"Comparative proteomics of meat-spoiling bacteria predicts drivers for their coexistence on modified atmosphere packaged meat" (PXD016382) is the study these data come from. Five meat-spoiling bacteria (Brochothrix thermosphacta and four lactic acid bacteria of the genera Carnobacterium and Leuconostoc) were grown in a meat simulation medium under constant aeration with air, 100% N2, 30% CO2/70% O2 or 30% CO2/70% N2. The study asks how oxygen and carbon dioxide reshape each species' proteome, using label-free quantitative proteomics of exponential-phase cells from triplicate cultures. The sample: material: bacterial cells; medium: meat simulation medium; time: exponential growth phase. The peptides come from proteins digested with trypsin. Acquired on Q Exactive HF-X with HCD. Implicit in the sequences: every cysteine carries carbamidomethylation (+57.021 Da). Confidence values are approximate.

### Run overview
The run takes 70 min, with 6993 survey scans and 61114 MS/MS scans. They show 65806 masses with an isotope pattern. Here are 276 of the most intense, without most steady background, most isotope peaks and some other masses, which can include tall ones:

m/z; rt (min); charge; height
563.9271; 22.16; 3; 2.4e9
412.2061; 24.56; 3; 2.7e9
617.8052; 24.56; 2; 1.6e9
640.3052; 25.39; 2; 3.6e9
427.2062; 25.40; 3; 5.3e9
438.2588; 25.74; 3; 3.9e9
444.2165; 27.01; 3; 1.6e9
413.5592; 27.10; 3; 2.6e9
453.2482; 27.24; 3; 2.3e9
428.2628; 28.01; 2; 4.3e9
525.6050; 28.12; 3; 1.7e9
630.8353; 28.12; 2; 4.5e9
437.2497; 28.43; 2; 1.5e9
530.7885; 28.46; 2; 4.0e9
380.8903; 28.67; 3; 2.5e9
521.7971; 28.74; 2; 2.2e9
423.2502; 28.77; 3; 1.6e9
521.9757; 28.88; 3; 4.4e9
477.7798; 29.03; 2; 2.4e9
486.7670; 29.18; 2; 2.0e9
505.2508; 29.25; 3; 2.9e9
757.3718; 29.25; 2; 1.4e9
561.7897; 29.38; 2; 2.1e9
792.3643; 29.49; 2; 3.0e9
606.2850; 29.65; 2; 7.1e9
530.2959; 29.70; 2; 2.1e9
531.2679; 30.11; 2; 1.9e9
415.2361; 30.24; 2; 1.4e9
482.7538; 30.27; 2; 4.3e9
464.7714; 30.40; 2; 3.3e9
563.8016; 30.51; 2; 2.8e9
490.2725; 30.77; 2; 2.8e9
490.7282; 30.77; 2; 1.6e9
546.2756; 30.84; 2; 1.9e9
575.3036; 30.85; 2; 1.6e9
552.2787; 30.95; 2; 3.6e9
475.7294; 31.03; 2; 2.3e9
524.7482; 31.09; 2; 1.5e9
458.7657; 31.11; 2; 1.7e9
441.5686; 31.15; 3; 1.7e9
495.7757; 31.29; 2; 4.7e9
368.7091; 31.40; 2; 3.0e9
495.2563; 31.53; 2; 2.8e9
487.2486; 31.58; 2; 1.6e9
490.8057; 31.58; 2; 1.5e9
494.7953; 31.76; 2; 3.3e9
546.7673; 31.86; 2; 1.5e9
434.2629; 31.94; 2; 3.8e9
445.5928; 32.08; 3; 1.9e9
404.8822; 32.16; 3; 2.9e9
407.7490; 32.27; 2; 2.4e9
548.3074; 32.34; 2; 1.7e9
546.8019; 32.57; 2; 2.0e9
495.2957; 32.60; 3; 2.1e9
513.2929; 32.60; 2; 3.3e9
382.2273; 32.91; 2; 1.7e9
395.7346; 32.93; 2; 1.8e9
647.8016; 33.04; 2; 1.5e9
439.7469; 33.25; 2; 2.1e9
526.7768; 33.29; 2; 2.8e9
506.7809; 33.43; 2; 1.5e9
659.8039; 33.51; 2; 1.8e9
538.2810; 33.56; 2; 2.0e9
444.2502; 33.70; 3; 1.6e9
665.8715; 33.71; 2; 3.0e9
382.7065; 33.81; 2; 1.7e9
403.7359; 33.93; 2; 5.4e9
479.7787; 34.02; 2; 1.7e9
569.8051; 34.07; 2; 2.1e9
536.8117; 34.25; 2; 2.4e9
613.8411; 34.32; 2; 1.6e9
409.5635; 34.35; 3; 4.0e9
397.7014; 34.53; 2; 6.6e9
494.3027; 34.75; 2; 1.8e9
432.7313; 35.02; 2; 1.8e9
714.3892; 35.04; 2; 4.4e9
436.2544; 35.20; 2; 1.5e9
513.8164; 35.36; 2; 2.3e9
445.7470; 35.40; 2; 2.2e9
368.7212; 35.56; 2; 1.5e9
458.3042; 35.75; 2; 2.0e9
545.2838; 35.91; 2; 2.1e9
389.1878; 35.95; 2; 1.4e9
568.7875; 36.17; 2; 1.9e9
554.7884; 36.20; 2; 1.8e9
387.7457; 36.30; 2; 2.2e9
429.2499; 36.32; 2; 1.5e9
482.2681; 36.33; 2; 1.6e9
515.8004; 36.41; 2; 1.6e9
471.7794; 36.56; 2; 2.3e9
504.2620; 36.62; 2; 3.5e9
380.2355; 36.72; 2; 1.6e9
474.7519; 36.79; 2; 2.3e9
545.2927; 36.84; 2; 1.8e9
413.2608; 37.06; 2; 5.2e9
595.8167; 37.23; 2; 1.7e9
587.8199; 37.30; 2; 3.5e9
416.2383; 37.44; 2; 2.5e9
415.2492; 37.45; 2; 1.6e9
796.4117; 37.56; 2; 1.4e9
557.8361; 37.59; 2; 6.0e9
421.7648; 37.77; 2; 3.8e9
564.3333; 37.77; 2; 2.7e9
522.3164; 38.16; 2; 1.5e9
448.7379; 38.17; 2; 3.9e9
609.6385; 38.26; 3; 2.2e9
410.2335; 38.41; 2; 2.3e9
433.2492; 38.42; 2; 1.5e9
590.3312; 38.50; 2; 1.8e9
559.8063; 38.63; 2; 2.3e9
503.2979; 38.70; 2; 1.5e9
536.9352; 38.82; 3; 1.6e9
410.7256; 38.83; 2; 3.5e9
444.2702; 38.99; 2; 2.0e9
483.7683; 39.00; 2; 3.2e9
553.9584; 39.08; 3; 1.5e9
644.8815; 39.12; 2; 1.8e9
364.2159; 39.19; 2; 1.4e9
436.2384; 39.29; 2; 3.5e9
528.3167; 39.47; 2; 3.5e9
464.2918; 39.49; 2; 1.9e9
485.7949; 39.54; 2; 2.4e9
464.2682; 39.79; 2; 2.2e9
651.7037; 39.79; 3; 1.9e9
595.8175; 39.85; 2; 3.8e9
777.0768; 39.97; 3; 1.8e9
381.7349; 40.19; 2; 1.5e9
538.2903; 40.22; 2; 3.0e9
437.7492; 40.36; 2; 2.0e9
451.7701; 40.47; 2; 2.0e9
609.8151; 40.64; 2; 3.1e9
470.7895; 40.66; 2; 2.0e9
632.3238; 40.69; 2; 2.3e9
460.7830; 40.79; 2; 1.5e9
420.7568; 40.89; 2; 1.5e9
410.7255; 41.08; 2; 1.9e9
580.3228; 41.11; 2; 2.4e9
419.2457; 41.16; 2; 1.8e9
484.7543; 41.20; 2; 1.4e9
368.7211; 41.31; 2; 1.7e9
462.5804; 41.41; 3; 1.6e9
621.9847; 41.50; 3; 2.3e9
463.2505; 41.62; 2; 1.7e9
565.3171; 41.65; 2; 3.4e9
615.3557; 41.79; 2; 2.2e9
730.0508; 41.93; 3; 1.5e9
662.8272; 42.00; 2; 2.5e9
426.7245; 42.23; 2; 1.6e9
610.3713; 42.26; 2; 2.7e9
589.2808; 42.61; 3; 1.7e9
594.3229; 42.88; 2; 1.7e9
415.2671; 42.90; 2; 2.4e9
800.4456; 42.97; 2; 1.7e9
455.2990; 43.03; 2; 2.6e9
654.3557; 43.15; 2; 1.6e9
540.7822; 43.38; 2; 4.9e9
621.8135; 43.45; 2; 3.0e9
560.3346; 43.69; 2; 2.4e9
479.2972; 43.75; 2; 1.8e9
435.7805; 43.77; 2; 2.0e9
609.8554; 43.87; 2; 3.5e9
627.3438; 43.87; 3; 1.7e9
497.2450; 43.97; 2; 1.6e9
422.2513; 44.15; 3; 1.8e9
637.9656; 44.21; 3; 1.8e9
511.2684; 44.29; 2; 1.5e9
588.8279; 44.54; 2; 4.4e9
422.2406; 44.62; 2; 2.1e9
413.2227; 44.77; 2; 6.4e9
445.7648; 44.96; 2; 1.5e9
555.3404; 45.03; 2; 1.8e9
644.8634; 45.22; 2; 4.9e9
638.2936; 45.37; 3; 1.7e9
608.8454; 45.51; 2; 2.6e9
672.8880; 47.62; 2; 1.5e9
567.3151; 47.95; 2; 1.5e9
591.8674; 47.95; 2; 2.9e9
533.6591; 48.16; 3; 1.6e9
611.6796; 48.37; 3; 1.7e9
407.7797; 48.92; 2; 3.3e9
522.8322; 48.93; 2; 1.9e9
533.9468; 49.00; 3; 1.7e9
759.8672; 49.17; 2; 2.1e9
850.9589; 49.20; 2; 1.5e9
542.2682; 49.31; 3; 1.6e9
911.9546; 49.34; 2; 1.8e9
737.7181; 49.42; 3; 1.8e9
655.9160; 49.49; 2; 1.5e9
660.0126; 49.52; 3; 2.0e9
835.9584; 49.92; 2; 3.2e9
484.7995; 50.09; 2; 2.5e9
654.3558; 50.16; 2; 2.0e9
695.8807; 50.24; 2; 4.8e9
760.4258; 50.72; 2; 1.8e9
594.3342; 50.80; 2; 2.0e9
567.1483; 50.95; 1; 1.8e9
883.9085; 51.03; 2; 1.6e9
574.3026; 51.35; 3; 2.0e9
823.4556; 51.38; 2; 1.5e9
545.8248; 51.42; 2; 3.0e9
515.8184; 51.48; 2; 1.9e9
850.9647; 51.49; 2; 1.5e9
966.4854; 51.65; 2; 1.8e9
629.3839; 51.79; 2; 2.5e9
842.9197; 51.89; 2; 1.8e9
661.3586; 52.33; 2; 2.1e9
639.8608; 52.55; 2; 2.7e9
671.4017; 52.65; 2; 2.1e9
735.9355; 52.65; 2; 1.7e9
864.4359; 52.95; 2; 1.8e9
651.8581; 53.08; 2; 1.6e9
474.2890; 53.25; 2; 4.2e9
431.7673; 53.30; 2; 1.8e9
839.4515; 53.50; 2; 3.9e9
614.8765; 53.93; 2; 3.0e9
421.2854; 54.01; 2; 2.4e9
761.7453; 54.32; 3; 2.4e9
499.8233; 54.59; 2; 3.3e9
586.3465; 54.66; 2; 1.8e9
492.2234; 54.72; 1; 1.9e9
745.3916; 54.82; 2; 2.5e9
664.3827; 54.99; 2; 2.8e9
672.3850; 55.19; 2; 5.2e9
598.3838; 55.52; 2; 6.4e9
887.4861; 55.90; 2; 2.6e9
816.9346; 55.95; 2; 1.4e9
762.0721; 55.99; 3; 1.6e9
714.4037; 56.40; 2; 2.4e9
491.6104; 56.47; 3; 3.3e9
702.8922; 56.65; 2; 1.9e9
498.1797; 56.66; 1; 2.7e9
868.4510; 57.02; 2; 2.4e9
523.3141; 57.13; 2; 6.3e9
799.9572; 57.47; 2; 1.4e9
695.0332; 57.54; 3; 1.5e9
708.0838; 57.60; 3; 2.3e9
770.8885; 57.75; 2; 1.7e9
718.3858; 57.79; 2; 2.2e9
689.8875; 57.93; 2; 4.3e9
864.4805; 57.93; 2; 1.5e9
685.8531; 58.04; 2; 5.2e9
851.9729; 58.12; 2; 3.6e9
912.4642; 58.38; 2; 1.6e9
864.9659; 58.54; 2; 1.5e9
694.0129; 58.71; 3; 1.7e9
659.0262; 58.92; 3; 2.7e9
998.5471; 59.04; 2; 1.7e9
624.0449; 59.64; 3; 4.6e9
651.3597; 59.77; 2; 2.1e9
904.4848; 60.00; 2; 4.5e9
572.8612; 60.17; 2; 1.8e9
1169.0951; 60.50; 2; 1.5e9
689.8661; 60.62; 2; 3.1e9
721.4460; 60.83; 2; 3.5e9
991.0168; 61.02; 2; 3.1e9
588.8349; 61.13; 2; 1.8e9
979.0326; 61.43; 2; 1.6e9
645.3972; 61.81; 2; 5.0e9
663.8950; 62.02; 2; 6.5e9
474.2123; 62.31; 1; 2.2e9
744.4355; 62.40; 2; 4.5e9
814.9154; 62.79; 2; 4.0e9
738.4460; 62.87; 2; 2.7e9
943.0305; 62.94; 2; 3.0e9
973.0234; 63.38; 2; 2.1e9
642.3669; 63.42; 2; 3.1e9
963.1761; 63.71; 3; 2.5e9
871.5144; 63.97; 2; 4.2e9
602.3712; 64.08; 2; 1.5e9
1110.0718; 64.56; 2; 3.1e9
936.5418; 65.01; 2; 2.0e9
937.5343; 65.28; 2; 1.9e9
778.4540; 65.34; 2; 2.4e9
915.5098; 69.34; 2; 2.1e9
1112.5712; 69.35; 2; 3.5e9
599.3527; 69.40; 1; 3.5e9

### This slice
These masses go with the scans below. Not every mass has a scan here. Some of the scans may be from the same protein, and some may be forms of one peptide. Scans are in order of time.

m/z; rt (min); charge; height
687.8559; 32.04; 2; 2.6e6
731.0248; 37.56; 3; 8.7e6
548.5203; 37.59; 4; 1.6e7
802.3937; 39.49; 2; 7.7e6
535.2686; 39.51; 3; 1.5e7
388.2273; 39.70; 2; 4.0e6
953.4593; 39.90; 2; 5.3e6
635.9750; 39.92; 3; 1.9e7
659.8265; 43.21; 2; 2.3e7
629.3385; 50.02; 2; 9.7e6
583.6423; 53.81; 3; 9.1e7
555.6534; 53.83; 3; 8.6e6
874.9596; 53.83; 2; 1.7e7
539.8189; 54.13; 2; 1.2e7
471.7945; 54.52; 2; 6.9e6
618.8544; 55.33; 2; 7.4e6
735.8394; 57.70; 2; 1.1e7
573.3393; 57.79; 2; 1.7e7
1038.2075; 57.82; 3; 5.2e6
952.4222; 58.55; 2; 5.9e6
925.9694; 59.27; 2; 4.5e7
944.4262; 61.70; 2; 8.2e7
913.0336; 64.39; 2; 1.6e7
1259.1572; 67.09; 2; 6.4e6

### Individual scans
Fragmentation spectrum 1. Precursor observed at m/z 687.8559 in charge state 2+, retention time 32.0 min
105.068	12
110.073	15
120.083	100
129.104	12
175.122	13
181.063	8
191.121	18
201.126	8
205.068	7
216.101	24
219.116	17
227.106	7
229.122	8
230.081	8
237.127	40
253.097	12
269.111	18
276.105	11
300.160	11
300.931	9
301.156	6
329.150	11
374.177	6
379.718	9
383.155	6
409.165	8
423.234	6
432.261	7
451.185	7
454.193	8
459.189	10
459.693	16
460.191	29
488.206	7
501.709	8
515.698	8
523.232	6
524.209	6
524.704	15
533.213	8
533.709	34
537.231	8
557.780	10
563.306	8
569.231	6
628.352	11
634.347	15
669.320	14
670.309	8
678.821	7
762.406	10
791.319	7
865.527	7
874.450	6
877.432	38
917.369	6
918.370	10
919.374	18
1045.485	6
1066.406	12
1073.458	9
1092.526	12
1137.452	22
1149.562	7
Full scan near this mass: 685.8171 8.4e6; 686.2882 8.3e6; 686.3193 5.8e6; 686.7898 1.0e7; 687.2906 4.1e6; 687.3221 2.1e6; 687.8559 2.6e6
Ions assigned: none made
Top candidate: unknown

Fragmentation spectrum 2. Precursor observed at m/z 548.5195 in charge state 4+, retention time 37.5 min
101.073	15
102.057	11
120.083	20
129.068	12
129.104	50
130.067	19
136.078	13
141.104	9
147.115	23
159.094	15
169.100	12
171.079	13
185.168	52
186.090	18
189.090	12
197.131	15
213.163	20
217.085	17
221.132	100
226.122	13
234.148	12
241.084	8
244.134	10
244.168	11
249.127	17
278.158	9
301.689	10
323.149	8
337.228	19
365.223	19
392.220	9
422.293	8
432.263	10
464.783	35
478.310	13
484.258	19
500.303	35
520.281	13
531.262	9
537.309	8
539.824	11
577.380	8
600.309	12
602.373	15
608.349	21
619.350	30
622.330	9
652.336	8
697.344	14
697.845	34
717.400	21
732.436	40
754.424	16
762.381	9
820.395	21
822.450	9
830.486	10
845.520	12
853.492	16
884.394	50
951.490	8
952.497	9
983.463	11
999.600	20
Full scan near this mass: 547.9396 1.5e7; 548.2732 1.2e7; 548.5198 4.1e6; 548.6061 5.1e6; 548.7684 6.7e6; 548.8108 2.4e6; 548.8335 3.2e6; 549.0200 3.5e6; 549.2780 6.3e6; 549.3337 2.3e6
Ions assigned: imm. Q 101.073, imm. E 102.057, imm. W 159.094, a2+ 189.090, b2+ 217.085, y5++ 301.689, y3+ 432.263, y10-NH3++ 600.309, y5+ 602.373, y11++ 652.336, y17+++ 697.344, y6+ 717.400, y7+ 830.486
Top candidate: TDENKNWSQEEIDGIKER
Probability correct: 90%
From: DUF59 domain-containing protein (CKN69_10670, A0A2R8A0K3)
Probably co-isolated: TFGQEQEDVADFKK, charge 3, m/z 547.94; its peaks: y1+ 147.115, b2+ 249.127, y4+ 537.309, y5+ 608.349, y7+ 822.450, y8+ 951.490

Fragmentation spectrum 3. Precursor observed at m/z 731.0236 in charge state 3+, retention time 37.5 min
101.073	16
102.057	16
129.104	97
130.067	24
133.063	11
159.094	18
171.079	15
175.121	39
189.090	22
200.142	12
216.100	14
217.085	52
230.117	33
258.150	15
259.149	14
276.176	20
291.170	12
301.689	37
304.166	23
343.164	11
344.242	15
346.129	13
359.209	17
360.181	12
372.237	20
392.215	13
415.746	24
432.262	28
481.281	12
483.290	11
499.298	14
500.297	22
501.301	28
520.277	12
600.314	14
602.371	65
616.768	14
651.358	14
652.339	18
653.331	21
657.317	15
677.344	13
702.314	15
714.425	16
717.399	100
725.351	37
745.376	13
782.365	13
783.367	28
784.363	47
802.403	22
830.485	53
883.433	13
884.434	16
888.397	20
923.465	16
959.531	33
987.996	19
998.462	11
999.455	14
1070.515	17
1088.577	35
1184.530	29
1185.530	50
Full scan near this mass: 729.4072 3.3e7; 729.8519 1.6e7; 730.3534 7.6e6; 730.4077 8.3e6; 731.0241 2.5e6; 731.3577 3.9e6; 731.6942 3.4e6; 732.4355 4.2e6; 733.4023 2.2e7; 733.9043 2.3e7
The same neutral mass as scan 2, in a different charge state and at about the same time. The peaks in common include that scan's b2+, y3+, y5+, y5++, y6+, y7+ and y11++.
Ions assigned: imm. Q 101.073, imm. E 102.057, imm. W 159.094, y1+ 175.121, a2+ 189.090, int(SQ) 216.100, b2+ 217.085, int(KE) 258.150, y5++ 301.689, y2+ 304.166, b3+ 346.129, y7++ 415.746, y3+ 432.262, y5+ 602.371, b10++ 616.768, y11++ 652.339, b6+ 702.314, y6+ 717.399, parent-NH3+++ 725.351, y12++ 745.376, y13++ 802.403, y7+ 830.485, b7+ 888.397, y15++ 923.465, y8+ 959.531, y16++ 987.996, y9+ 1088.577
Top candidate: TDENKNWSQEEIDGIKER
Probability correct: 99%
From: DUF59 domain-containing protein (CKN69_10670, A0A2R8A0K3)

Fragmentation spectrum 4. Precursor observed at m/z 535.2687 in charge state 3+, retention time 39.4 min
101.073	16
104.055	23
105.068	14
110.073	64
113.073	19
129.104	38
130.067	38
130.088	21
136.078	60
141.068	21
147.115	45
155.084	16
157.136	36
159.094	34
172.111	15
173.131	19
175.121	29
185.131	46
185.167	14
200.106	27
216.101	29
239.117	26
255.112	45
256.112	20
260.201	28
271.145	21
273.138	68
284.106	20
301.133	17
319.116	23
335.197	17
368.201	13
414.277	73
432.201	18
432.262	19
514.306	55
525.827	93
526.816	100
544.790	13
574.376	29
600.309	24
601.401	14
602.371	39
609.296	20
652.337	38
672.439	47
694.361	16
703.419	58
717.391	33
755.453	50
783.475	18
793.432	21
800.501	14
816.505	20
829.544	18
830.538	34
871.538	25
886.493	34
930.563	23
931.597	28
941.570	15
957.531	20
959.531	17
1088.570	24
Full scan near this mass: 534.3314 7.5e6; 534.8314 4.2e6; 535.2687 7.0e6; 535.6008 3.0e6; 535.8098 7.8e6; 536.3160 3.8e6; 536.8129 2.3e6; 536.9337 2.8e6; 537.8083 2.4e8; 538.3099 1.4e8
Compared with scan 2, the neutral mass is about 587.26 Da lighter. Recurring here: scan 2's y3+, y5+ and y11++.
Ions assigned: imm. Q 101.073, imm. W 159.094, y1+ 175.121, a2+ 273.138, b2-NH3+ 284.106, b2+ 301.133, y3+ 432.262, y9++ 544.790, y10-NH3++ 600.309, y5+ 602.371, y11++ 652.337, y8+ 959.531, y9+ 1088.570
Top candidate: NWSQEEIDGIKER
Probability correct: 99%
From: DUF59 domain-containing protein (CKN69_10670, A0A2R8A0K3)
Probably co-isolated: QAAQAELVLK, charge 2, m/z 535.82; its peaks: y1+ 147.115, b2+ 200.106, y2+ 260.201, b3+ 271.145, y5+ 601.401, y6+ 672.439, y7+ 800.501, y8+ 871.538

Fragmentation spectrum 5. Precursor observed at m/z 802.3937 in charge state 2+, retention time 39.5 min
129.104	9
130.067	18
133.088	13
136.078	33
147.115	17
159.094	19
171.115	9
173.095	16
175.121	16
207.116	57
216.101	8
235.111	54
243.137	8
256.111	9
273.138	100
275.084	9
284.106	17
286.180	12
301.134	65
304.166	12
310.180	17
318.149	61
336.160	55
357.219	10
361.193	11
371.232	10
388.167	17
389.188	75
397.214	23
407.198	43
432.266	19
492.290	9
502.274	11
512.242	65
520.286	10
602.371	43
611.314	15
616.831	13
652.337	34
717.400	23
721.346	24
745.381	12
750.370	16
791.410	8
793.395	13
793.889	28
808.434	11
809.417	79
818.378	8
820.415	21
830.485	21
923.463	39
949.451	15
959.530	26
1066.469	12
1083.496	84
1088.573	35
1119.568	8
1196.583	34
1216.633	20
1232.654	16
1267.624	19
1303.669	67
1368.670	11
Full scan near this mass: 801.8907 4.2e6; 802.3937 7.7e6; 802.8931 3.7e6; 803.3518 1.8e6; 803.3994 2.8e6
Same neutral mass as scan 4, in a different charge state and at about the same time. The peaks in common include scan 4's b2+, y1+, y3+, y5+, y8+, y9+ and y11++.
Ions assigned: imm. W 159.094, y1+ 175.121, a2+ 273.138, b2-NH3+ 284.106, b2+ 301.134, y2+ 304.166, int(IKE) 371.232, b3+ 388.167, y3+ 432.266, y5+ 602.371, y11++ 652.337, y6+ 717.400, y12++ 745.381, parent-H2O++ 793.395, parent-NH3++ 793.889, y7+ 830.485, y8+ 959.530, y9+ 1088.573, y10+ 1216.633, y11+ 1303.669
Top candidate: NWSQEEIDGIKER
Probability correct: 90%
From: DUF59 domain-containing protein (CKN69_10670, A0A2R8A0K3)

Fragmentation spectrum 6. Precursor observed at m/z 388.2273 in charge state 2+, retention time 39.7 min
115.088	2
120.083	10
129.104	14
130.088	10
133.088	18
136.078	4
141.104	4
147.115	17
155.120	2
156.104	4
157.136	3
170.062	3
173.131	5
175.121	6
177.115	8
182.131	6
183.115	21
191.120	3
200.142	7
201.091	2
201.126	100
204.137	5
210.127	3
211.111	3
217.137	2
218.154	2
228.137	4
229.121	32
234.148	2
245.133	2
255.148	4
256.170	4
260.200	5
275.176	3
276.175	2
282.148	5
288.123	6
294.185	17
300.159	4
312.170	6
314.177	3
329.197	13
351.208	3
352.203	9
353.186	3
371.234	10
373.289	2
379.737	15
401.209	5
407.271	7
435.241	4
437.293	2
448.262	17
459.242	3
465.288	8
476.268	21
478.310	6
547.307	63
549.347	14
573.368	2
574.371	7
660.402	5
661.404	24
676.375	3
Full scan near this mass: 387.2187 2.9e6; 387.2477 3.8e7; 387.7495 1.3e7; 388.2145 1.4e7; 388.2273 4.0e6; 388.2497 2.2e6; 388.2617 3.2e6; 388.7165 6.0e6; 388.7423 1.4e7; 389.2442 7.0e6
Ions assigned: imm. F 120.083, y1-H2O+ 129.104, y1-NH3+ 130.088, y1+ 147.115, a2+ 201.126, y2+ 204.137, b2-H2O+ 211.111, b2+ 229.121, y3+ 351.208, y4+ 448.262, y6+ 676.375
Top candidate: VEVPFGK
Probability correct: 98%
From: Replication restart protein PriA (priA, A0AAW8R9G9)
Probably co-isolated: DIAFGPR, charge 2, m/z 388.22; its peaks: y1+ 175.121, b3+ 300.159, y3+ 329.197, y4+ 476.268, y5+ 547.307

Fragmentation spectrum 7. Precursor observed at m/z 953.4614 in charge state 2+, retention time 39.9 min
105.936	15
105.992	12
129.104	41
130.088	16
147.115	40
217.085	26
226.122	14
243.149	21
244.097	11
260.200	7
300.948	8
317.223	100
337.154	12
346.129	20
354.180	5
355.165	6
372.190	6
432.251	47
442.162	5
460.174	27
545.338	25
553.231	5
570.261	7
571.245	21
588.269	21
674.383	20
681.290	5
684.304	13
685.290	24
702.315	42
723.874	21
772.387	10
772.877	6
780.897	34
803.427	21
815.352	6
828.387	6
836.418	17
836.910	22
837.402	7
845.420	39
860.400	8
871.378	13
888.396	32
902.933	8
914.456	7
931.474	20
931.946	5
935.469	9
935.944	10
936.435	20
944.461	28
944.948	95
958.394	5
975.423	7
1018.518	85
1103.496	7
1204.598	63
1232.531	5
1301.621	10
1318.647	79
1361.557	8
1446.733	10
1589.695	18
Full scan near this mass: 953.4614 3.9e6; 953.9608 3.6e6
Compared with scan 2, this peptide measures about 285.14 Da lighter. Recurring here: scan 2's b2+. Moved by the same mass: scan 2's y6+ to 432.251 (y4+ here), y7+ to 545.338 (y5+ here).
Ions assigned: y1-H2O+ 129.104, y1-NH3+ 130.088, y1+ 147.115, b2+ 217.085, int(NK) 243.149, int(EN) 244.097, y2+ 260.200, y3+ 317.223, b3+ 346.129, y4+ 432.251, b4-H2O+ 442.162, b4+ 460.174, y5+ 545.338, b5-H2O+ 570.261, b5-NH3+ 571.245, b5+ 588.269, y6+ 674.383, b11++ 681.290, b6-H2O+ 684.304, b6-NH3+ 685.290, b6+ 702.315, y12++ 723.874, y13-NH3++ 772.387, y13++ 780.897, y7+ 803.427, b14-NH3++ 815.352, y14-H2O++ 836.418, y14-NH3++ 836.910, y14++ 845.420, a7+ 860.400, b7-NH3+ 871.378, b7+ 888.396, y15++ 902.933, y8-NH3+ 914.456, parent-H2O++ 944.461, parent-NH3++ 944.948, b8-NH3+ 958.394, b8+ 975.423, y9+ 1018.518, b9+ 1103.496, y10+ 1204.598, b10+ 1232.531, y11-NH3+ 1301.621, y11+ 1318.647, y12+ 1446.733, b13+ 1589.695
Top candidate: TDENKNWSQEEIDGIK
Probability correct: 99%
From: DUF59 domain-containing protein (CKN69_10670, A0A2R8A0K3)

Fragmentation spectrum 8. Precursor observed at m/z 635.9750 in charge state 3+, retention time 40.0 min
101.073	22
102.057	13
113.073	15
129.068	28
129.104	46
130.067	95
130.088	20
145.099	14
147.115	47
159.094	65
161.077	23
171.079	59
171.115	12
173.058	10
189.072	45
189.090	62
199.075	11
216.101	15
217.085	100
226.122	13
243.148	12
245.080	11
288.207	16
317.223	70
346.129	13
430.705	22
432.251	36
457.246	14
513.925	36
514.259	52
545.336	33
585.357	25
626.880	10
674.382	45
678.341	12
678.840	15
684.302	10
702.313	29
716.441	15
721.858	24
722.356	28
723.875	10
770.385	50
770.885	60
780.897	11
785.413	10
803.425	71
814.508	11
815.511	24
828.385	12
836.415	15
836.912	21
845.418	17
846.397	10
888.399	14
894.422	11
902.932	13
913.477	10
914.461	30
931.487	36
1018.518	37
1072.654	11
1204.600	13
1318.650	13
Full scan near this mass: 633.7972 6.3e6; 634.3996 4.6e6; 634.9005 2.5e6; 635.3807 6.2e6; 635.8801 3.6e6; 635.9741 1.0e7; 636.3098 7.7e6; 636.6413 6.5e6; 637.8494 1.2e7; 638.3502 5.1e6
Same neutral mass as scan 7, in a different charge state and at about the same time. Shared peaks include scan 7's y7+, y9+, y10+, y11+, y12++, y13++, y14++ and y15++.
Ions assigned: imm. Q 101.073, imm. E 102.057, y1-H2O+ 129.104, y1-NH3+ 130.088, y1+ 147.115, imm. W 159.094, int(GI) 171.115, int(DG) 173.058, a2+ 189.090, b2-H2O+ 199.075, int(SQ) 216.101, b2+ 217.085, int(NK) 243.148, int(DE) 245.080, y3+ 317.223, b3+ 346.129, y4+ 432.251, y8-H2O++ 457.246, y5+ 545.336, y6+ 674.382, b6-H2O+ 684.302, b6+ 702.313, y12++ 723.875, y13++ 780.897, y7-H2O+ 785.413, y7+ 803.425, y14-H2O++ 836.415, y14-NH3++ 836.912, y14++ 845.418, b7+ 888.399, y15-NH3++ 894.422, y15++ 902.932, y8-H2O+ 913.477, y8-NH3+ 914.461, y8+ 931.487, y9+ 1018.518, y10+ 1204.600, y11+ 1318.650
Top candidate: TDENKNWSQEEIDGIK
Probability correct: 99%
From: DUF59 domain-containing protein (CKN69_10670, A0A2R8A0K3)

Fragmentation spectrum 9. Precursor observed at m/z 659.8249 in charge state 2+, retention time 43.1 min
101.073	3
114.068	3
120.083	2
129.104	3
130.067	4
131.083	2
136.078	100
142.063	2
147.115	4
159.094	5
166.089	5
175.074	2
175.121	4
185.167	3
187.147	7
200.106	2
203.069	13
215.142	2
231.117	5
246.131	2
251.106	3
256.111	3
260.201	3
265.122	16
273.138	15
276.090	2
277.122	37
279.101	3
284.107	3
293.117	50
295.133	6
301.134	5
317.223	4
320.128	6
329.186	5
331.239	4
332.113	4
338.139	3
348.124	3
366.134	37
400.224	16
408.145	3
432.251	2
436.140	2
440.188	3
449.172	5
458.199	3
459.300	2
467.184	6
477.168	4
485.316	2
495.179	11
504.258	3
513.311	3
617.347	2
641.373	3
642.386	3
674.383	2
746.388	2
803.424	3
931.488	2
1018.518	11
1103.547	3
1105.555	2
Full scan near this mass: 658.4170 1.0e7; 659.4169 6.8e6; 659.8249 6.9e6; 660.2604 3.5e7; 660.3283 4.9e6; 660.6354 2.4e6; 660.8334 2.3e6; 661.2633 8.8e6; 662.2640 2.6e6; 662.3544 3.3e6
Relative to scan 5, the neutral mass is about 285.14 Da lighter. Recurring here: that scan's b2+. Moved by the same mass: scan 5's y6+ to 432.251 (y4+ here), y8+ to 674.383 (y6+ here), y9+ to 803.424 (y7+ here), y10+ to 931.488 (y8+ here), y11+ to 1018.518 (y9+ here).
Ions assigned: imm. Q 101.073, y1-H2O+ 129.104, y1+ 147.115, imm. W 159.094, y2+ 260.201, a2+ 273.138, b2-NH3+ 284.107, b2+ 301.134, y3+ 317.223, y4+ 432.251, y6+ 674.383, y7+ 803.424, y8+ 931.488, y9+ 1018.518
Top candidate: NWSQEEIDGIK
Probability correct: 90%
From: DUF59 domain-containing protein (CKN69_10670, A0A2R8A0K3)
Probably co-isolated: TIDELEIGASNR, charge 2, m/z 659.35; its peaks: y1+ 175.121, b2+ 215.142, y5+ 504.258, y6+ 617.347, y7+ 746.388, y10+ 1103.547

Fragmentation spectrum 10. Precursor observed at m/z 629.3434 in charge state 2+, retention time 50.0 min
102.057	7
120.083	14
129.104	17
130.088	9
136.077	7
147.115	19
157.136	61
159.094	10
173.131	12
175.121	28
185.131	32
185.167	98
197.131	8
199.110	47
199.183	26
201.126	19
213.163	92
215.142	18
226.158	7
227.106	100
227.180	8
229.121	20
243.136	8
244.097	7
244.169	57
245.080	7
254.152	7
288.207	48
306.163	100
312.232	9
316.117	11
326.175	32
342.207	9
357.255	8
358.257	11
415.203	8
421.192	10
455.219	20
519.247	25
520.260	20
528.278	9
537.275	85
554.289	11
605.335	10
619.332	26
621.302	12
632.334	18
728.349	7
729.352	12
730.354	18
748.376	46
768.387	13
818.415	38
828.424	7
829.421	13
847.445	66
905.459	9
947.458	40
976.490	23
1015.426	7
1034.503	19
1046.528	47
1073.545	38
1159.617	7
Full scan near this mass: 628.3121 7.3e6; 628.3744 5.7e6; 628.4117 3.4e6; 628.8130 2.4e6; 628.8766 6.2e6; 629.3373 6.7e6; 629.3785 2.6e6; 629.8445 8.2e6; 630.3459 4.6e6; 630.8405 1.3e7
Ions assigned: imm. E 102.057, a2+ 157.136, y1+ 175.121, b2+ 185.131, y2+ 306.163, int(PEV) 326.175, y3+ 421.192, int(PEVE) 455.219, y4+ 520.260, y9++ 537.275, int(PEVEV) 554.289, y5+ 619.332, y6+ 748.376, y7+ 847.445, y8+ 976.490, y9+ 1073.545
Top candidate: ALPEVEVVDMR
Probability correct: 90%
From: Replication restart protein PriA (priA, A0AAW8R9G9)

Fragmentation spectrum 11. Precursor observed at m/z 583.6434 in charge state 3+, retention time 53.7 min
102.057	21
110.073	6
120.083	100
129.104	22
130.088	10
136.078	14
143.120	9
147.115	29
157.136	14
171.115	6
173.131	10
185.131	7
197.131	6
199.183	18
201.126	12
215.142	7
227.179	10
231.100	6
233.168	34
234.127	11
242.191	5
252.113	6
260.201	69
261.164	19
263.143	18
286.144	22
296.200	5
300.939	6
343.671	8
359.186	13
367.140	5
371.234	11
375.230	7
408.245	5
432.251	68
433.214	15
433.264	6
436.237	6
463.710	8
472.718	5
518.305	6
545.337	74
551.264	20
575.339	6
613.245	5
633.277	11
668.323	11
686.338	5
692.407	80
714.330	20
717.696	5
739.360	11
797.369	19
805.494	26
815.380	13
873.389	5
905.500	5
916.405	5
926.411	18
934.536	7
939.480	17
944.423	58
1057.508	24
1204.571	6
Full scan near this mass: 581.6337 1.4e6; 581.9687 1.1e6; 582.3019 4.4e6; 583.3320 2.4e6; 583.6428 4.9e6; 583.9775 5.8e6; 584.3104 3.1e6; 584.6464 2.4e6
Ions assigned: imm. E 102.057, imm. H 110.073, imm. F 120.083, y1-H2O+ 129.104, y1-NH3+ 130.088, imm. Y 136.078, int(IG-CO) 143.120, y1+ 147.115, a2+ 157.136, int(IG) 171.115, b2+ 185.131, int(TE) 231.100, int(LF-CO) 233.168, y2-H2O+ 242.191, int(NH) 252.113, y2+ 260.201, int(LF) 261.164, int(IGD) 286.144, int(NHD) 367.140, y3+ 375.230, y4+ 432.251, int(FIGD) 433.214, b4+ 436.237, b8-H2O++ 463.710, b8++ 472.718, y5+ 545.337, b5+ 551.264, a6+ 686.338, y6+ 692.407, b6+ 714.330, b7-H2O+ 797.369, y7+ 805.494, b7+ 815.380, b8-H2O+ 926.411, y8+ 934.536, b8+ 944.423, b9+ 1057.508, b10+ 1204.571
Top candidate: ALNHDYTELFIGDIK
Probability correct: 99%
From: HD domain-containing protein (CKN69_00415, A0A2R7ZY34)

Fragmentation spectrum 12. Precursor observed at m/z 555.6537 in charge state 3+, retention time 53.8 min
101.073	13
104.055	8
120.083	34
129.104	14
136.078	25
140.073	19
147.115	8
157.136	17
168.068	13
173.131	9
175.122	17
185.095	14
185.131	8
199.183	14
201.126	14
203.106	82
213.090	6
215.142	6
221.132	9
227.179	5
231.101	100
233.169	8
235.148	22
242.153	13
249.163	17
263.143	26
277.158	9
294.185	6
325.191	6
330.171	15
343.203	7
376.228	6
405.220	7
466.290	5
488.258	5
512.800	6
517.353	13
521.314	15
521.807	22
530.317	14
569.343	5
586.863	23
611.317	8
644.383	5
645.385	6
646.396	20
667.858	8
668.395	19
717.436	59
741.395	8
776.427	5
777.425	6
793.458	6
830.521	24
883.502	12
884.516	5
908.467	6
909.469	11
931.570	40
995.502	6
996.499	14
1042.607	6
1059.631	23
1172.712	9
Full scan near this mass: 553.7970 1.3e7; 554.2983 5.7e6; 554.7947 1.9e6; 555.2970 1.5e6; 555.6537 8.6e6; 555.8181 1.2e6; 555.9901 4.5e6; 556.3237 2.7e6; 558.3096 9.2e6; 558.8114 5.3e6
Ions assigned: imm. Q 101.073, imm. Y 136.078, int(IA-CO) 157.136, y1+ 175.122, int(IA) 185.131, a2+ 203.106, b2-H2O+ 213.090, int(TI) 215.142, b2+ 231.101, int(VY-CO) 235.148, int(LQ) 242.153, int(YL-CO) 249.163, int(VY) 263.143, int(YL) 277.158, int(LQT-H2O) 325.191, b3+ 330.171, int(LQT) 343.203, int(VYL) 376.228, int(YLQ) 405.220, y8++ 466.290, y4+ 517.353, y9-H2O++ 521.314, y9-NH3++ 521.807, y9++ 530.317, y10++ 586.863, y5+ 646.396, y11++ 668.395, y6+ 717.436, y7+ 830.521, y8+ 931.570, y9-NH3+ 1042.607, y9+ 1059.631, y10+ 1172.712
Top candidate: TEVYLQTIAETLKR
Probability correct: 99%
From: Replication restart protein PriA (priA, A0AAW8R9G9)

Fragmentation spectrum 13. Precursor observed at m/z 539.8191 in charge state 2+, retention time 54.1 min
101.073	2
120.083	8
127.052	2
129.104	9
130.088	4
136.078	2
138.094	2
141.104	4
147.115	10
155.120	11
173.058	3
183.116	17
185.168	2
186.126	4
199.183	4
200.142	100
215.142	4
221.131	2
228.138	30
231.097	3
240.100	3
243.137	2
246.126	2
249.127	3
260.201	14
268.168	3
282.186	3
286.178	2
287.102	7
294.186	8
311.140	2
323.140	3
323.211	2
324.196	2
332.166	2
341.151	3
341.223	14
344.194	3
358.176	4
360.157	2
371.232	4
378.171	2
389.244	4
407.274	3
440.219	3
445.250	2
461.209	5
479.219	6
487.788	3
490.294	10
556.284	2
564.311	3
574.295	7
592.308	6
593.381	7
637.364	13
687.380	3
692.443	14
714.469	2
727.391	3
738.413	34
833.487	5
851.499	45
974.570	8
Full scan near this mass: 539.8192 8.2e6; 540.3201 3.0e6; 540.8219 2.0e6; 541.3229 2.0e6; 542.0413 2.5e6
Ions assigned: imm. F 120.083, y1-H2O+ 129.104, y1-NH3+ 130.088, y1+ 147.115, a2+ 200.142, int(LT) 215.142, int(TF-CO) 221.131, b2+ 228.138, int(EI) 243.137, int(TF) 249.127, y2+ 260.201, b3-H2O+ 323.211, b3-NH3+ 324.196, b3+ 341.223, y3-H2O+ 371.232, int(FTE) 378.171, y3+ 389.244, int(TFTE) 479.219, y4+ 490.294, y5+ 637.364, y6+ 738.413, y7-H2O+ 833.487, y7+ 851.499
Top candidate: NLLTFTEIK
Probability correct: 99%
From: Replication restart protein PriA (priA, A0AAW8R9G9)

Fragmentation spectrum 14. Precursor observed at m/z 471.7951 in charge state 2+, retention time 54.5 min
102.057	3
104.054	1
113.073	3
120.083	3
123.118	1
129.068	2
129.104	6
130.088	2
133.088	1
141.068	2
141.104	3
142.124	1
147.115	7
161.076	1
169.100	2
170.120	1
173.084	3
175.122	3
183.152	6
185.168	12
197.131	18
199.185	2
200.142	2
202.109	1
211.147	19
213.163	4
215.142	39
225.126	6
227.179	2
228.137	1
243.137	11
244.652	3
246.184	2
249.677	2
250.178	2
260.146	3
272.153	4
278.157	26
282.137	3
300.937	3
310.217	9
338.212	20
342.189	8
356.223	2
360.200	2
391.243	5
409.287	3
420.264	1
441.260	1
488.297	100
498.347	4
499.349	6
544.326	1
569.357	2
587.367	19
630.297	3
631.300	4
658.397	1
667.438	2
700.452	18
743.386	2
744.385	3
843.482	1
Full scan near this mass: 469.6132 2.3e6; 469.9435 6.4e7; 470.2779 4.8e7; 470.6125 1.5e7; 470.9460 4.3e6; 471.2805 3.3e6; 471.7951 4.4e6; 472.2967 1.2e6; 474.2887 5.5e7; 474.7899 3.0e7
Ions assigned: a1+ 102.057, imm. M 104.054, y1-H2O+ 129.104, y1-NH3+ 130.088, y1+ 147.115, int(PL-CO) 183.152, int(LV-CO) 185.168, int(VP) 197.131, int(LL-CO) 199.185, int(PL) 211.147, int(LV) 213.163, a2+ 215.142, b2-H2O+ 225.126, int(LL) 227.179, b2+ 243.137, y4++ 244.652, y2-H2O+ 260.146, y2+ 278.157, int(LVP) 310.217, b3-H2O+ 338.212, int(PLM) 342.189, b3+ 356.223, y3+ 391.243, int(VPLM) 441.260, y4+ 488.297, y5+ 587.367, y6+ 700.452
Top candidate: ELLVPLMK
Probability correct: 99%
From: Replication restart protein PriA (priA, A0AAW8R9G9)

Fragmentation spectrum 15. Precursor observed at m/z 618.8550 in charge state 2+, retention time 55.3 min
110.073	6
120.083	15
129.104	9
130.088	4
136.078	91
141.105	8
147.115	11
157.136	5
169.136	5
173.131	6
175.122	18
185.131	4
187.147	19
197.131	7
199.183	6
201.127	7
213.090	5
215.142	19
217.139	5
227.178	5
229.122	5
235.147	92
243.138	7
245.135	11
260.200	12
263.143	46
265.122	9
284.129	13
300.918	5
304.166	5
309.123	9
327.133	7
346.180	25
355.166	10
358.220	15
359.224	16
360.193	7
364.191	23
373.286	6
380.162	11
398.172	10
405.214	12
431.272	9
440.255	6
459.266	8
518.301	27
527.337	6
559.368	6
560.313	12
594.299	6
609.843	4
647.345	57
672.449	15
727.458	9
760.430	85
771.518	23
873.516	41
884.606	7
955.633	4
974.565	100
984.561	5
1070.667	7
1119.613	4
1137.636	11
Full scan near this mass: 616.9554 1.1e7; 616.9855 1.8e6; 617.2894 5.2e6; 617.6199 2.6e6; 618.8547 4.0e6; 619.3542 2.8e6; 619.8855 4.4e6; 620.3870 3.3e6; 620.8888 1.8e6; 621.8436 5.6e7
Ions assigned: imm. Y 136.078, y1+ 175.122, int(TL-CO) 187.147, int(TL-H2O) 197.131, int(LL-CO) 199.183, int(TL) 215.142, int(LL) 227.178, a2+ 235.147, int(LE) 243.138, b2+ 263.143, int(YT) 265.122, y2+ 304.166, b3-H2O+ 346.180, b3+ 364.191, y3+ 405.214, b4-H2O+ 459.266, y4+ 518.301, y9-H2O++ 560.313, parent-H2O++ 609.843, y5+ 647.345, y6+ 760.430, y7+ 873.516, y8+ 974.565, y9-H2O+ 1119.613, y9+ 1137.636
Top candidate: VYTLLELTER
Probability correct: 99%
From: Replication restart protein PriA (priA, A0AAW8R9G9)

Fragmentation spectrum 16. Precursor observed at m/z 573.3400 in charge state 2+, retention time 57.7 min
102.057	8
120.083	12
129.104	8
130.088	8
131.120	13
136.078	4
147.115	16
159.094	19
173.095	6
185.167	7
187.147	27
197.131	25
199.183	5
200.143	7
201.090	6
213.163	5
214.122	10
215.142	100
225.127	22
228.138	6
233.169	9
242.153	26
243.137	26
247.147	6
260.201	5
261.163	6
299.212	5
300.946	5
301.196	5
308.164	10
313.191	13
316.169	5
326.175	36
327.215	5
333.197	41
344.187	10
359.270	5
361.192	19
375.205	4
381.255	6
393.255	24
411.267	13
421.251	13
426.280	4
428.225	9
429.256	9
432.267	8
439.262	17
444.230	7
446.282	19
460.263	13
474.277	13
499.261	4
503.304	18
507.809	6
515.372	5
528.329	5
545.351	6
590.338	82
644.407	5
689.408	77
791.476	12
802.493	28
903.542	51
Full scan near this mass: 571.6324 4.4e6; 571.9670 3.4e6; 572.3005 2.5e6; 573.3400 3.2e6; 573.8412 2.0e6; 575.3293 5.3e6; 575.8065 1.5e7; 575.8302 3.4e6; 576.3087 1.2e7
Ions assigned: a1+ 102.057, y1-H2O+ 129.104, y1-NH3+ 130.088, y1+ 147.115, imm. W 159.094, int(LV-CO) 185.167, int(LV) 213.163, a2+ 215.142, b2-H2O+ 225.127, b2+ 243.137, y2-NH3+ 316.169, b3-H2O+ 326.175, y2+ 333.197, b3+ 344.187, y3-NH3+ 429.256, b4-H2O+ 439.262, int(SGLW) 444.230, y3+ 446.282, y4+ 503.304, y5+ 590.338, y6+ 689.408, y7+ 802.493, y8+ 903.542
Top candidate: ELTLVSGLWK
Probability correct: 99%
From: Uridine phosphorylase (CKN69_06845, A0A2R8A3M2)

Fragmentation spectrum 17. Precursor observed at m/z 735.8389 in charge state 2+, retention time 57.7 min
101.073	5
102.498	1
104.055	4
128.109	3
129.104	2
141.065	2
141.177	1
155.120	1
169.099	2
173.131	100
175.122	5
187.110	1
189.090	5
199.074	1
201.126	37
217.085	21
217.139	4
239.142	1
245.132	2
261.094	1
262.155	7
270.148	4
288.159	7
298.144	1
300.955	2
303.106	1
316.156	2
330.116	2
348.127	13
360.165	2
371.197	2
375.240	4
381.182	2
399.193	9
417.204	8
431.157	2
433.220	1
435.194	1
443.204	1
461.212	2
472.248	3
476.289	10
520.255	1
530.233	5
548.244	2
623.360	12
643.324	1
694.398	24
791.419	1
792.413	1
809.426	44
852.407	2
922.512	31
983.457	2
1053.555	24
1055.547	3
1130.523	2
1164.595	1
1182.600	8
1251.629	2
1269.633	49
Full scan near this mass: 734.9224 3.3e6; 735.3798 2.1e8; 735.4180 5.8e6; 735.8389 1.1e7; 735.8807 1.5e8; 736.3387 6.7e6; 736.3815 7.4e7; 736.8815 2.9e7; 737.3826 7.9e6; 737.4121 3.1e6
Ions assigned: imm. M 104.055, y1+ 175.122, y6+ 852.407, y7+ 983.457, y8+ 1130.523
Top candidate: GDPAFMSFWQER
Probability correct: 55%
From: Uridine phosphorylase (CKN69_06845, A0A2R8A3M2), if the peptide is right

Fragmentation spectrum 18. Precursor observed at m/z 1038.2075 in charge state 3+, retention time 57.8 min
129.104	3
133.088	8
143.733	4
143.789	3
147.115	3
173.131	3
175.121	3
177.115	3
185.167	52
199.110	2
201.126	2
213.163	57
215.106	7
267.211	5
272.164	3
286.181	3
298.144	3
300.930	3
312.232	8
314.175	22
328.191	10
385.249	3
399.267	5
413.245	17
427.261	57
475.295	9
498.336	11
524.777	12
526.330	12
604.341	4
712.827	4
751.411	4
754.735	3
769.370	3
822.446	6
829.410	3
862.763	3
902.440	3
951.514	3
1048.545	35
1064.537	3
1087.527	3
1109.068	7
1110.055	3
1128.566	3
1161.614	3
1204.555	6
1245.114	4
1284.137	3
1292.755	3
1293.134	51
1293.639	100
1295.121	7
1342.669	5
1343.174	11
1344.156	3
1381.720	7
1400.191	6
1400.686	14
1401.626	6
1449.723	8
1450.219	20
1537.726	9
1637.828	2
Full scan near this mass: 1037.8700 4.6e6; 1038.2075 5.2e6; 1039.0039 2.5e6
Ions assigned: y1-H2O+ 129.104, y1+ 147.115, a2+ 185.167, int(PT) 199.110, b2+ 213.163, int(VD) 215.106, int(PEA) 298.144, b3+ 312.232, int(VDV) 314.175, int(IVD) 328.191, a4+ 399.267, b4+ 427.261, y4+ 475.295, a5+ 498.336, y9++ 524.777, b5+ 526.330, y5+ 604.341, y6+ 751.411, y7+ 822.446, y9+ 1048.545, y18++ 1064.537, y19++ 1128.566, y22-H2O++ 1284.137, y22++ 1293.134, y22++ isotope 1293.639, y23++ 1342.669, y23++ isotope 1343.174, y12+ 1381.720, y24++ 1400.191, y24++ isotope 1400.686, y25++ 1449.723, y25++ isotope 1450.219
Top candidate: VIVDVPTMQTNRPYDYGIPEAFESQLK selected as M+2
Probability correct: 98%
From: Replication restart protein PriA (priA, A0AAW8R9G9)

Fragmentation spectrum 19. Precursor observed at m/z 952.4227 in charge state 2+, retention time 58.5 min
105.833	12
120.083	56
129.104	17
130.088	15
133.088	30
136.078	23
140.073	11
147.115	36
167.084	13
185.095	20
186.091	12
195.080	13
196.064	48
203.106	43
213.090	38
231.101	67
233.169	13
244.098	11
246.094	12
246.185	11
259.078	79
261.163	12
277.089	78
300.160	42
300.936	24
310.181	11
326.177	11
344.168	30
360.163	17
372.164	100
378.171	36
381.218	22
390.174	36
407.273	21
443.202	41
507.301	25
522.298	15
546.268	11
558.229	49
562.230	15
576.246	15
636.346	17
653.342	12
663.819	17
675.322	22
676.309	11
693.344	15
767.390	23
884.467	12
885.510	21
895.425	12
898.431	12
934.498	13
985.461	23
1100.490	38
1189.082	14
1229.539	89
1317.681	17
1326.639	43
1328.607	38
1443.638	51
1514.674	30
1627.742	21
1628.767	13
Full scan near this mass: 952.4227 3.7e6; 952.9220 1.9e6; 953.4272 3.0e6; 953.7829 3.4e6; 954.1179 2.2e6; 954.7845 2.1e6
Ions assigned: imm. F 120.083, y1-H2O+ 129.104, y1-NH3+ 130.088, y1+ 147.115, b2-CH4SO+ 213.090, int(EN) 244.098, y2+ 246.185, b2-H2O+ 259.078, b2+ 277.089, int(LAD) 300.160, b3-CH4SO+ 326.177, b3-H2O+ 372.164, b3+ 390.174, b4-H2O+ 443.202, y4+ 507.301, b5-H2O+ 558.229, b5+ 576.246, y5+ 636.346, y6+ 767.390, y7+ 898.431, y8+ 985.461, y9+ 1100.490, y10+ 1229.539, y11+ 1328.607, y12+ 1443.638, y13+ 1514.674
Top candidate: EM(ox)LADVEDSMMENFVK
Probability correct: 99%
From: HD domain-containing protein (CKN69_00415, A0A2R7ZY34)

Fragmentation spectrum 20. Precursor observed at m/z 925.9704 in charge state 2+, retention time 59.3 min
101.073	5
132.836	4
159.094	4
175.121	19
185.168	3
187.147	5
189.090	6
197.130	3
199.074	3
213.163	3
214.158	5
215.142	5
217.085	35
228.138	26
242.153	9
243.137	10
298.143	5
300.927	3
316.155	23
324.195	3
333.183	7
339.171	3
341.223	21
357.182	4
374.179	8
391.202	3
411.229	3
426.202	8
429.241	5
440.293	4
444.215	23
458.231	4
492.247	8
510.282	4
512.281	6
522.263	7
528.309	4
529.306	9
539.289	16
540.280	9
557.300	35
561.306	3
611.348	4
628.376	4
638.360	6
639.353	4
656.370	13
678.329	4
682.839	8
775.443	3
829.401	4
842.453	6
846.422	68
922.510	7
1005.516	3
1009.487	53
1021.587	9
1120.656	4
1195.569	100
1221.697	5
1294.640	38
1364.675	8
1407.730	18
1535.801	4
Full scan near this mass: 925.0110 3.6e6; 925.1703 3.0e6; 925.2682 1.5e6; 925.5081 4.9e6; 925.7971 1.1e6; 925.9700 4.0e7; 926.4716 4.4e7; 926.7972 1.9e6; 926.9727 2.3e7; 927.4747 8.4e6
Ions assigned: imm. Q 101.073, imm. W 159.094, y1+ 175.121, int(LV-CO) 185.168, a2+ 189.090, b2-H2O+ 199.074, int(LV) 213.163, int(QL-CO) 214.158, b2+ 217.085, int(VQ) 228.138, int(QL) 242.153, b3-H2O+ 298.143, b3+ 316.155, int(EVQ-H2O) 339.171, int(VQL) 341.223, int(EVQ) 357.182, y3+ 391.202, b4-H2O+ 426.202, int(VQLV) 440.293, b4+ 444.215, y4+ 492.247, a5+ 529.306, b5-H2O+ 539.289, b5+ 557.300, a6+ 628.376, b6-H2O+ 638.360, b6+ 656.370, y5+ 678.329, y7-NH3+ 829.401, b7+ 842.453, y7+ 846.422, b8+ 1005.516, y8+ 1009.487, y9+ 1195.569, y10+ 1294.640, y11+ 1407.730
Top candidate: SEVQLVWYPAWTTDR
Probability correct: 99%
From: DUF59 domain-containing protein (CKN69_10670, A0A2R8A0K3)

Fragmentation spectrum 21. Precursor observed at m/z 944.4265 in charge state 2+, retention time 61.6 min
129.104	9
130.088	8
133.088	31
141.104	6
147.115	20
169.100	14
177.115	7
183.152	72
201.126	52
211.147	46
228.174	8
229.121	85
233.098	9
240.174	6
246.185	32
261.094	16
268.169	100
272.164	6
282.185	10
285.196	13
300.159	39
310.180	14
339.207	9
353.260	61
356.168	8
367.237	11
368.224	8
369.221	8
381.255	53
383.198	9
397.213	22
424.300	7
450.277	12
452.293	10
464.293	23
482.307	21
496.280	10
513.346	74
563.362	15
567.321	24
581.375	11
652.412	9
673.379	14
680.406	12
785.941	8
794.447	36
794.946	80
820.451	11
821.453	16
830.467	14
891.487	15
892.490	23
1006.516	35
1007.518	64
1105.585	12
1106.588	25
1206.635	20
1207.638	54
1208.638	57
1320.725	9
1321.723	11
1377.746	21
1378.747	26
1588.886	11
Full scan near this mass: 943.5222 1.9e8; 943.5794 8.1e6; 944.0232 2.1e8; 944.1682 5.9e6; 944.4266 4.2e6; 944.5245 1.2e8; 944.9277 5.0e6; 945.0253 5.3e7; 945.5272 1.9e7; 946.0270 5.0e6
Relative to scan 19, the neutral mass is about 15.99 Da lighter. Recurring here: that scan's y1+ and y2+. Moved by the same mass: scan 19's b2+ to 261.094.
Ions assigned: y1-NH3+ 130.088, y1+ 147.115, a2+ 233.098, y2+ 246.185, b2+ 261.094, b3-H2O+ 356.168
Top candidate: EMLADVEDSMMENFVK
Probability correct: 60%
From: HD domain-containing protein (CKN69_00415, A0A2R7ZY34), if the peptide is right

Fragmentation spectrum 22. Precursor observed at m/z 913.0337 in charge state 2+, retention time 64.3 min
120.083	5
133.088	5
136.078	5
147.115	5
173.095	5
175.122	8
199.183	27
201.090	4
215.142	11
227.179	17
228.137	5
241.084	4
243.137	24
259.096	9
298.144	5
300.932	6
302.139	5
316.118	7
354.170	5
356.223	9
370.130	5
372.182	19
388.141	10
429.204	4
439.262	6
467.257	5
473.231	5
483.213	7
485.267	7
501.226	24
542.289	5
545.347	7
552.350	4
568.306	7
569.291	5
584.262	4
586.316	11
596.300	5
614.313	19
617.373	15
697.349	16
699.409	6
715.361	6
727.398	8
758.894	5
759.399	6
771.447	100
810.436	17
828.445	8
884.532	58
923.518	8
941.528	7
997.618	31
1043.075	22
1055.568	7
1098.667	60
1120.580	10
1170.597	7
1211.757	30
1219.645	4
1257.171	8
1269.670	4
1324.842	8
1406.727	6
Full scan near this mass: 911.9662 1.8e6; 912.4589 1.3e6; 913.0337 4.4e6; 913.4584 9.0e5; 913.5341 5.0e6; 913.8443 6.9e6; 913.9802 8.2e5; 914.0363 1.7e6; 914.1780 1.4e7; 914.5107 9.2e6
Ions assigned: int(EA-CO) 173.095, y1+ 175.122, int(LL-CO) 199.183, int(EA) 201.090, a2+ 215.142, int(LL) 227.179, int(EE-H2O) 241.084, b2+ 243.137, int(EE) 259.096, int(PEA) 298.144, b3-H2O+ 354.170, int(ELL) 356.223, int(EEE-H2O) 370.130, b3+ 372.182, int(EEE) 388.141, a4+ 473.231, b4-H2O+ 483.213, int(EELL) 485.267, b4+ 501.226, y5+ 545.347, a5+ 586.316, b5-H2O+ 596.300, b5+ 614.313, b6+ 727.398, y7+ 771.447, b7-H2O+ 810.436, b7+ 828.445, y8+ 884.532, b8-H2O+ 923.518, b8+ 941.528, y9+ 997.618, y10+ 1098.667, y11+ 1211.757, y12+ 1324.842
Top candidate: IEEELLTLIPEASVIR
Probability correct: 99%
From: Replication restart protein PriA (priA, A0AAW8R9G9)

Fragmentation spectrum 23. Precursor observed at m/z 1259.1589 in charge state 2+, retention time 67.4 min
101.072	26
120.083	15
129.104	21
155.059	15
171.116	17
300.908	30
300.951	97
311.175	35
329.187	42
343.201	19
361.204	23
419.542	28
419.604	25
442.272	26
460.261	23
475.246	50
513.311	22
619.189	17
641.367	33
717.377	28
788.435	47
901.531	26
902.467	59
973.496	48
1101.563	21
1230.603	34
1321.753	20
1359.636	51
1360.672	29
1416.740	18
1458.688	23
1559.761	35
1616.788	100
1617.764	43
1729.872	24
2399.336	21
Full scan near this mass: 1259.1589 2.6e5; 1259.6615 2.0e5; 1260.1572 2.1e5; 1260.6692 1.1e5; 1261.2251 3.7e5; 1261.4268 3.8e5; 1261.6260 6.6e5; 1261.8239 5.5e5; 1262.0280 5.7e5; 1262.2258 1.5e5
Ions assigned: imm. Q 101.072, imm. F 120.083, int(LG) 171.116, b3-H2O+ 311.175, b3+ 329.187, int(TQI) 343.201, y2+ 361.204, b4+ 442.272, int(IAQF) 460.261, y3+ 475.246, b5+ 513.311, b6+ 641.367, y5+ 717.377, b7+ 788.435, b8+ 901.531, y7+ 902.467, y8+ 973.496, y9+ 1101.563, y10+ 1230.603, y11+ 1359.636, b13+ 1416.740, y13+ 1559.761, y14+ 1616.788, y15+ 1729.872
Top candidate: VTQIAQFLGTVEEQAGQEINWR
Probability correct: 99%
From: HD domain-containing protein (CKN69_00415, A0A2R7ZY34)

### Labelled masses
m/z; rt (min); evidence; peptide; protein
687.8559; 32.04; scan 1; unknown; -
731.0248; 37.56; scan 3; TDENKNWSQEEIDGIKER; DUF59 domain-containing protein (A0A2R8A0K3)
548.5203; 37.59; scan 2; TDENKNWSQEEIDGIKER; DUF59 domain-containing protein (A0A2R8A0K3)
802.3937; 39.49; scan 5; NWSQEEIDGIKER; DUF59 domain-containing protein (A0A2R8A0K3)
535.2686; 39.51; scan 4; NWSQEEIDGIKER; DUF59 domain-containing protein (A0A2R8A0K3)
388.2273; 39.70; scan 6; VEVPFGK; priA
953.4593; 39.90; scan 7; TDENKNWSQEEIDGIK; DUF59 domain-containing protein (A0A2R8A0K3)
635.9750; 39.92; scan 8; TDENKNWSQEEIDGIK; DUF59 domain-containing protein (A0A2R8A0K3)
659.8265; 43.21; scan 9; NWSQEEIDGIK; DUF59 domain-containing protein (A0A2R8A0K3)
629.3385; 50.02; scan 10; ALPEVEVVDMR; priA
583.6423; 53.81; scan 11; ALNHDYTELFIGDIK; HD domain-containing protein (A0A2R7ZY34)
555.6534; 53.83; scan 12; TEVYLQTIAETLKR; priA
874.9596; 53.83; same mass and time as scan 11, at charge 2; ALNHDYTELFIGDIK; HD domain-containing protein (A0A2R7ZY34)
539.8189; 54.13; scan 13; NLLTFTEIK; priA
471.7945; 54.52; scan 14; ELLVPLMK; priA
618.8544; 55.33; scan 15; VYTLLELTER; priA
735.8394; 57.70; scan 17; GDPAFMSFWQER (uncertain); Uridine phosphorylase (A0A2R8A3M2), if the peptide is right
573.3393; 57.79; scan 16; ELTLVSGLWK; Uridine phosphorylase (A0A2R8A3M2)
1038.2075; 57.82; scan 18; VIVDVPTMQTNRPYDYGIPEAFESQLK selected as M+2; priA
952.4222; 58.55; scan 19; EM(ox)LADVEDSMMENFVK; HD domain-containing protein (A0A2R7ZY34)
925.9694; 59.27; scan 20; SEVQLVWYPAWTTDR; DUF59 domain-containing protein (A0A2R8A0K3)
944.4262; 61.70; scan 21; EMLADVEDSMMENFVK (uncertain); HD domain-containing protein (A0A2R7ZY34), if the peptide is right
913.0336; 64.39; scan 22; IEEELLTLIPEASVIR; priA
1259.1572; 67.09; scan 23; VTQIAQFLGTVEEQAGQEINWR; HD domain-containing protein (A0A2R7ZY34)

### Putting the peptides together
- Scans 2, 3, 4, 5, 7, 8, 9 and 20: 5 peptides of DUF59 domain-containing protein (CKN69_10670, A0A2R8A0K3). These scans cover residues 2-19 and 87-101 of its 113 residues.
- Scans 6, 10, 12, 13, 14, 15, 18 and 22: 8 peptides of Replication restart protein PriA (priA, A0AAW8R9G9). These scans cover residues 7-33, 38-44, 148-155, 182-190, 302-315, 442-451, 456-466 and 568-583 of its 804 residues.
- Scans 11, 19 and 23: 3 peptides of HD domain-containing protein (CKN69_00415, A0A2R7ZY34). These scans cover residues 37-58, 64-78 and 90-105 of its 213 residues. Scan 21 may belong here too.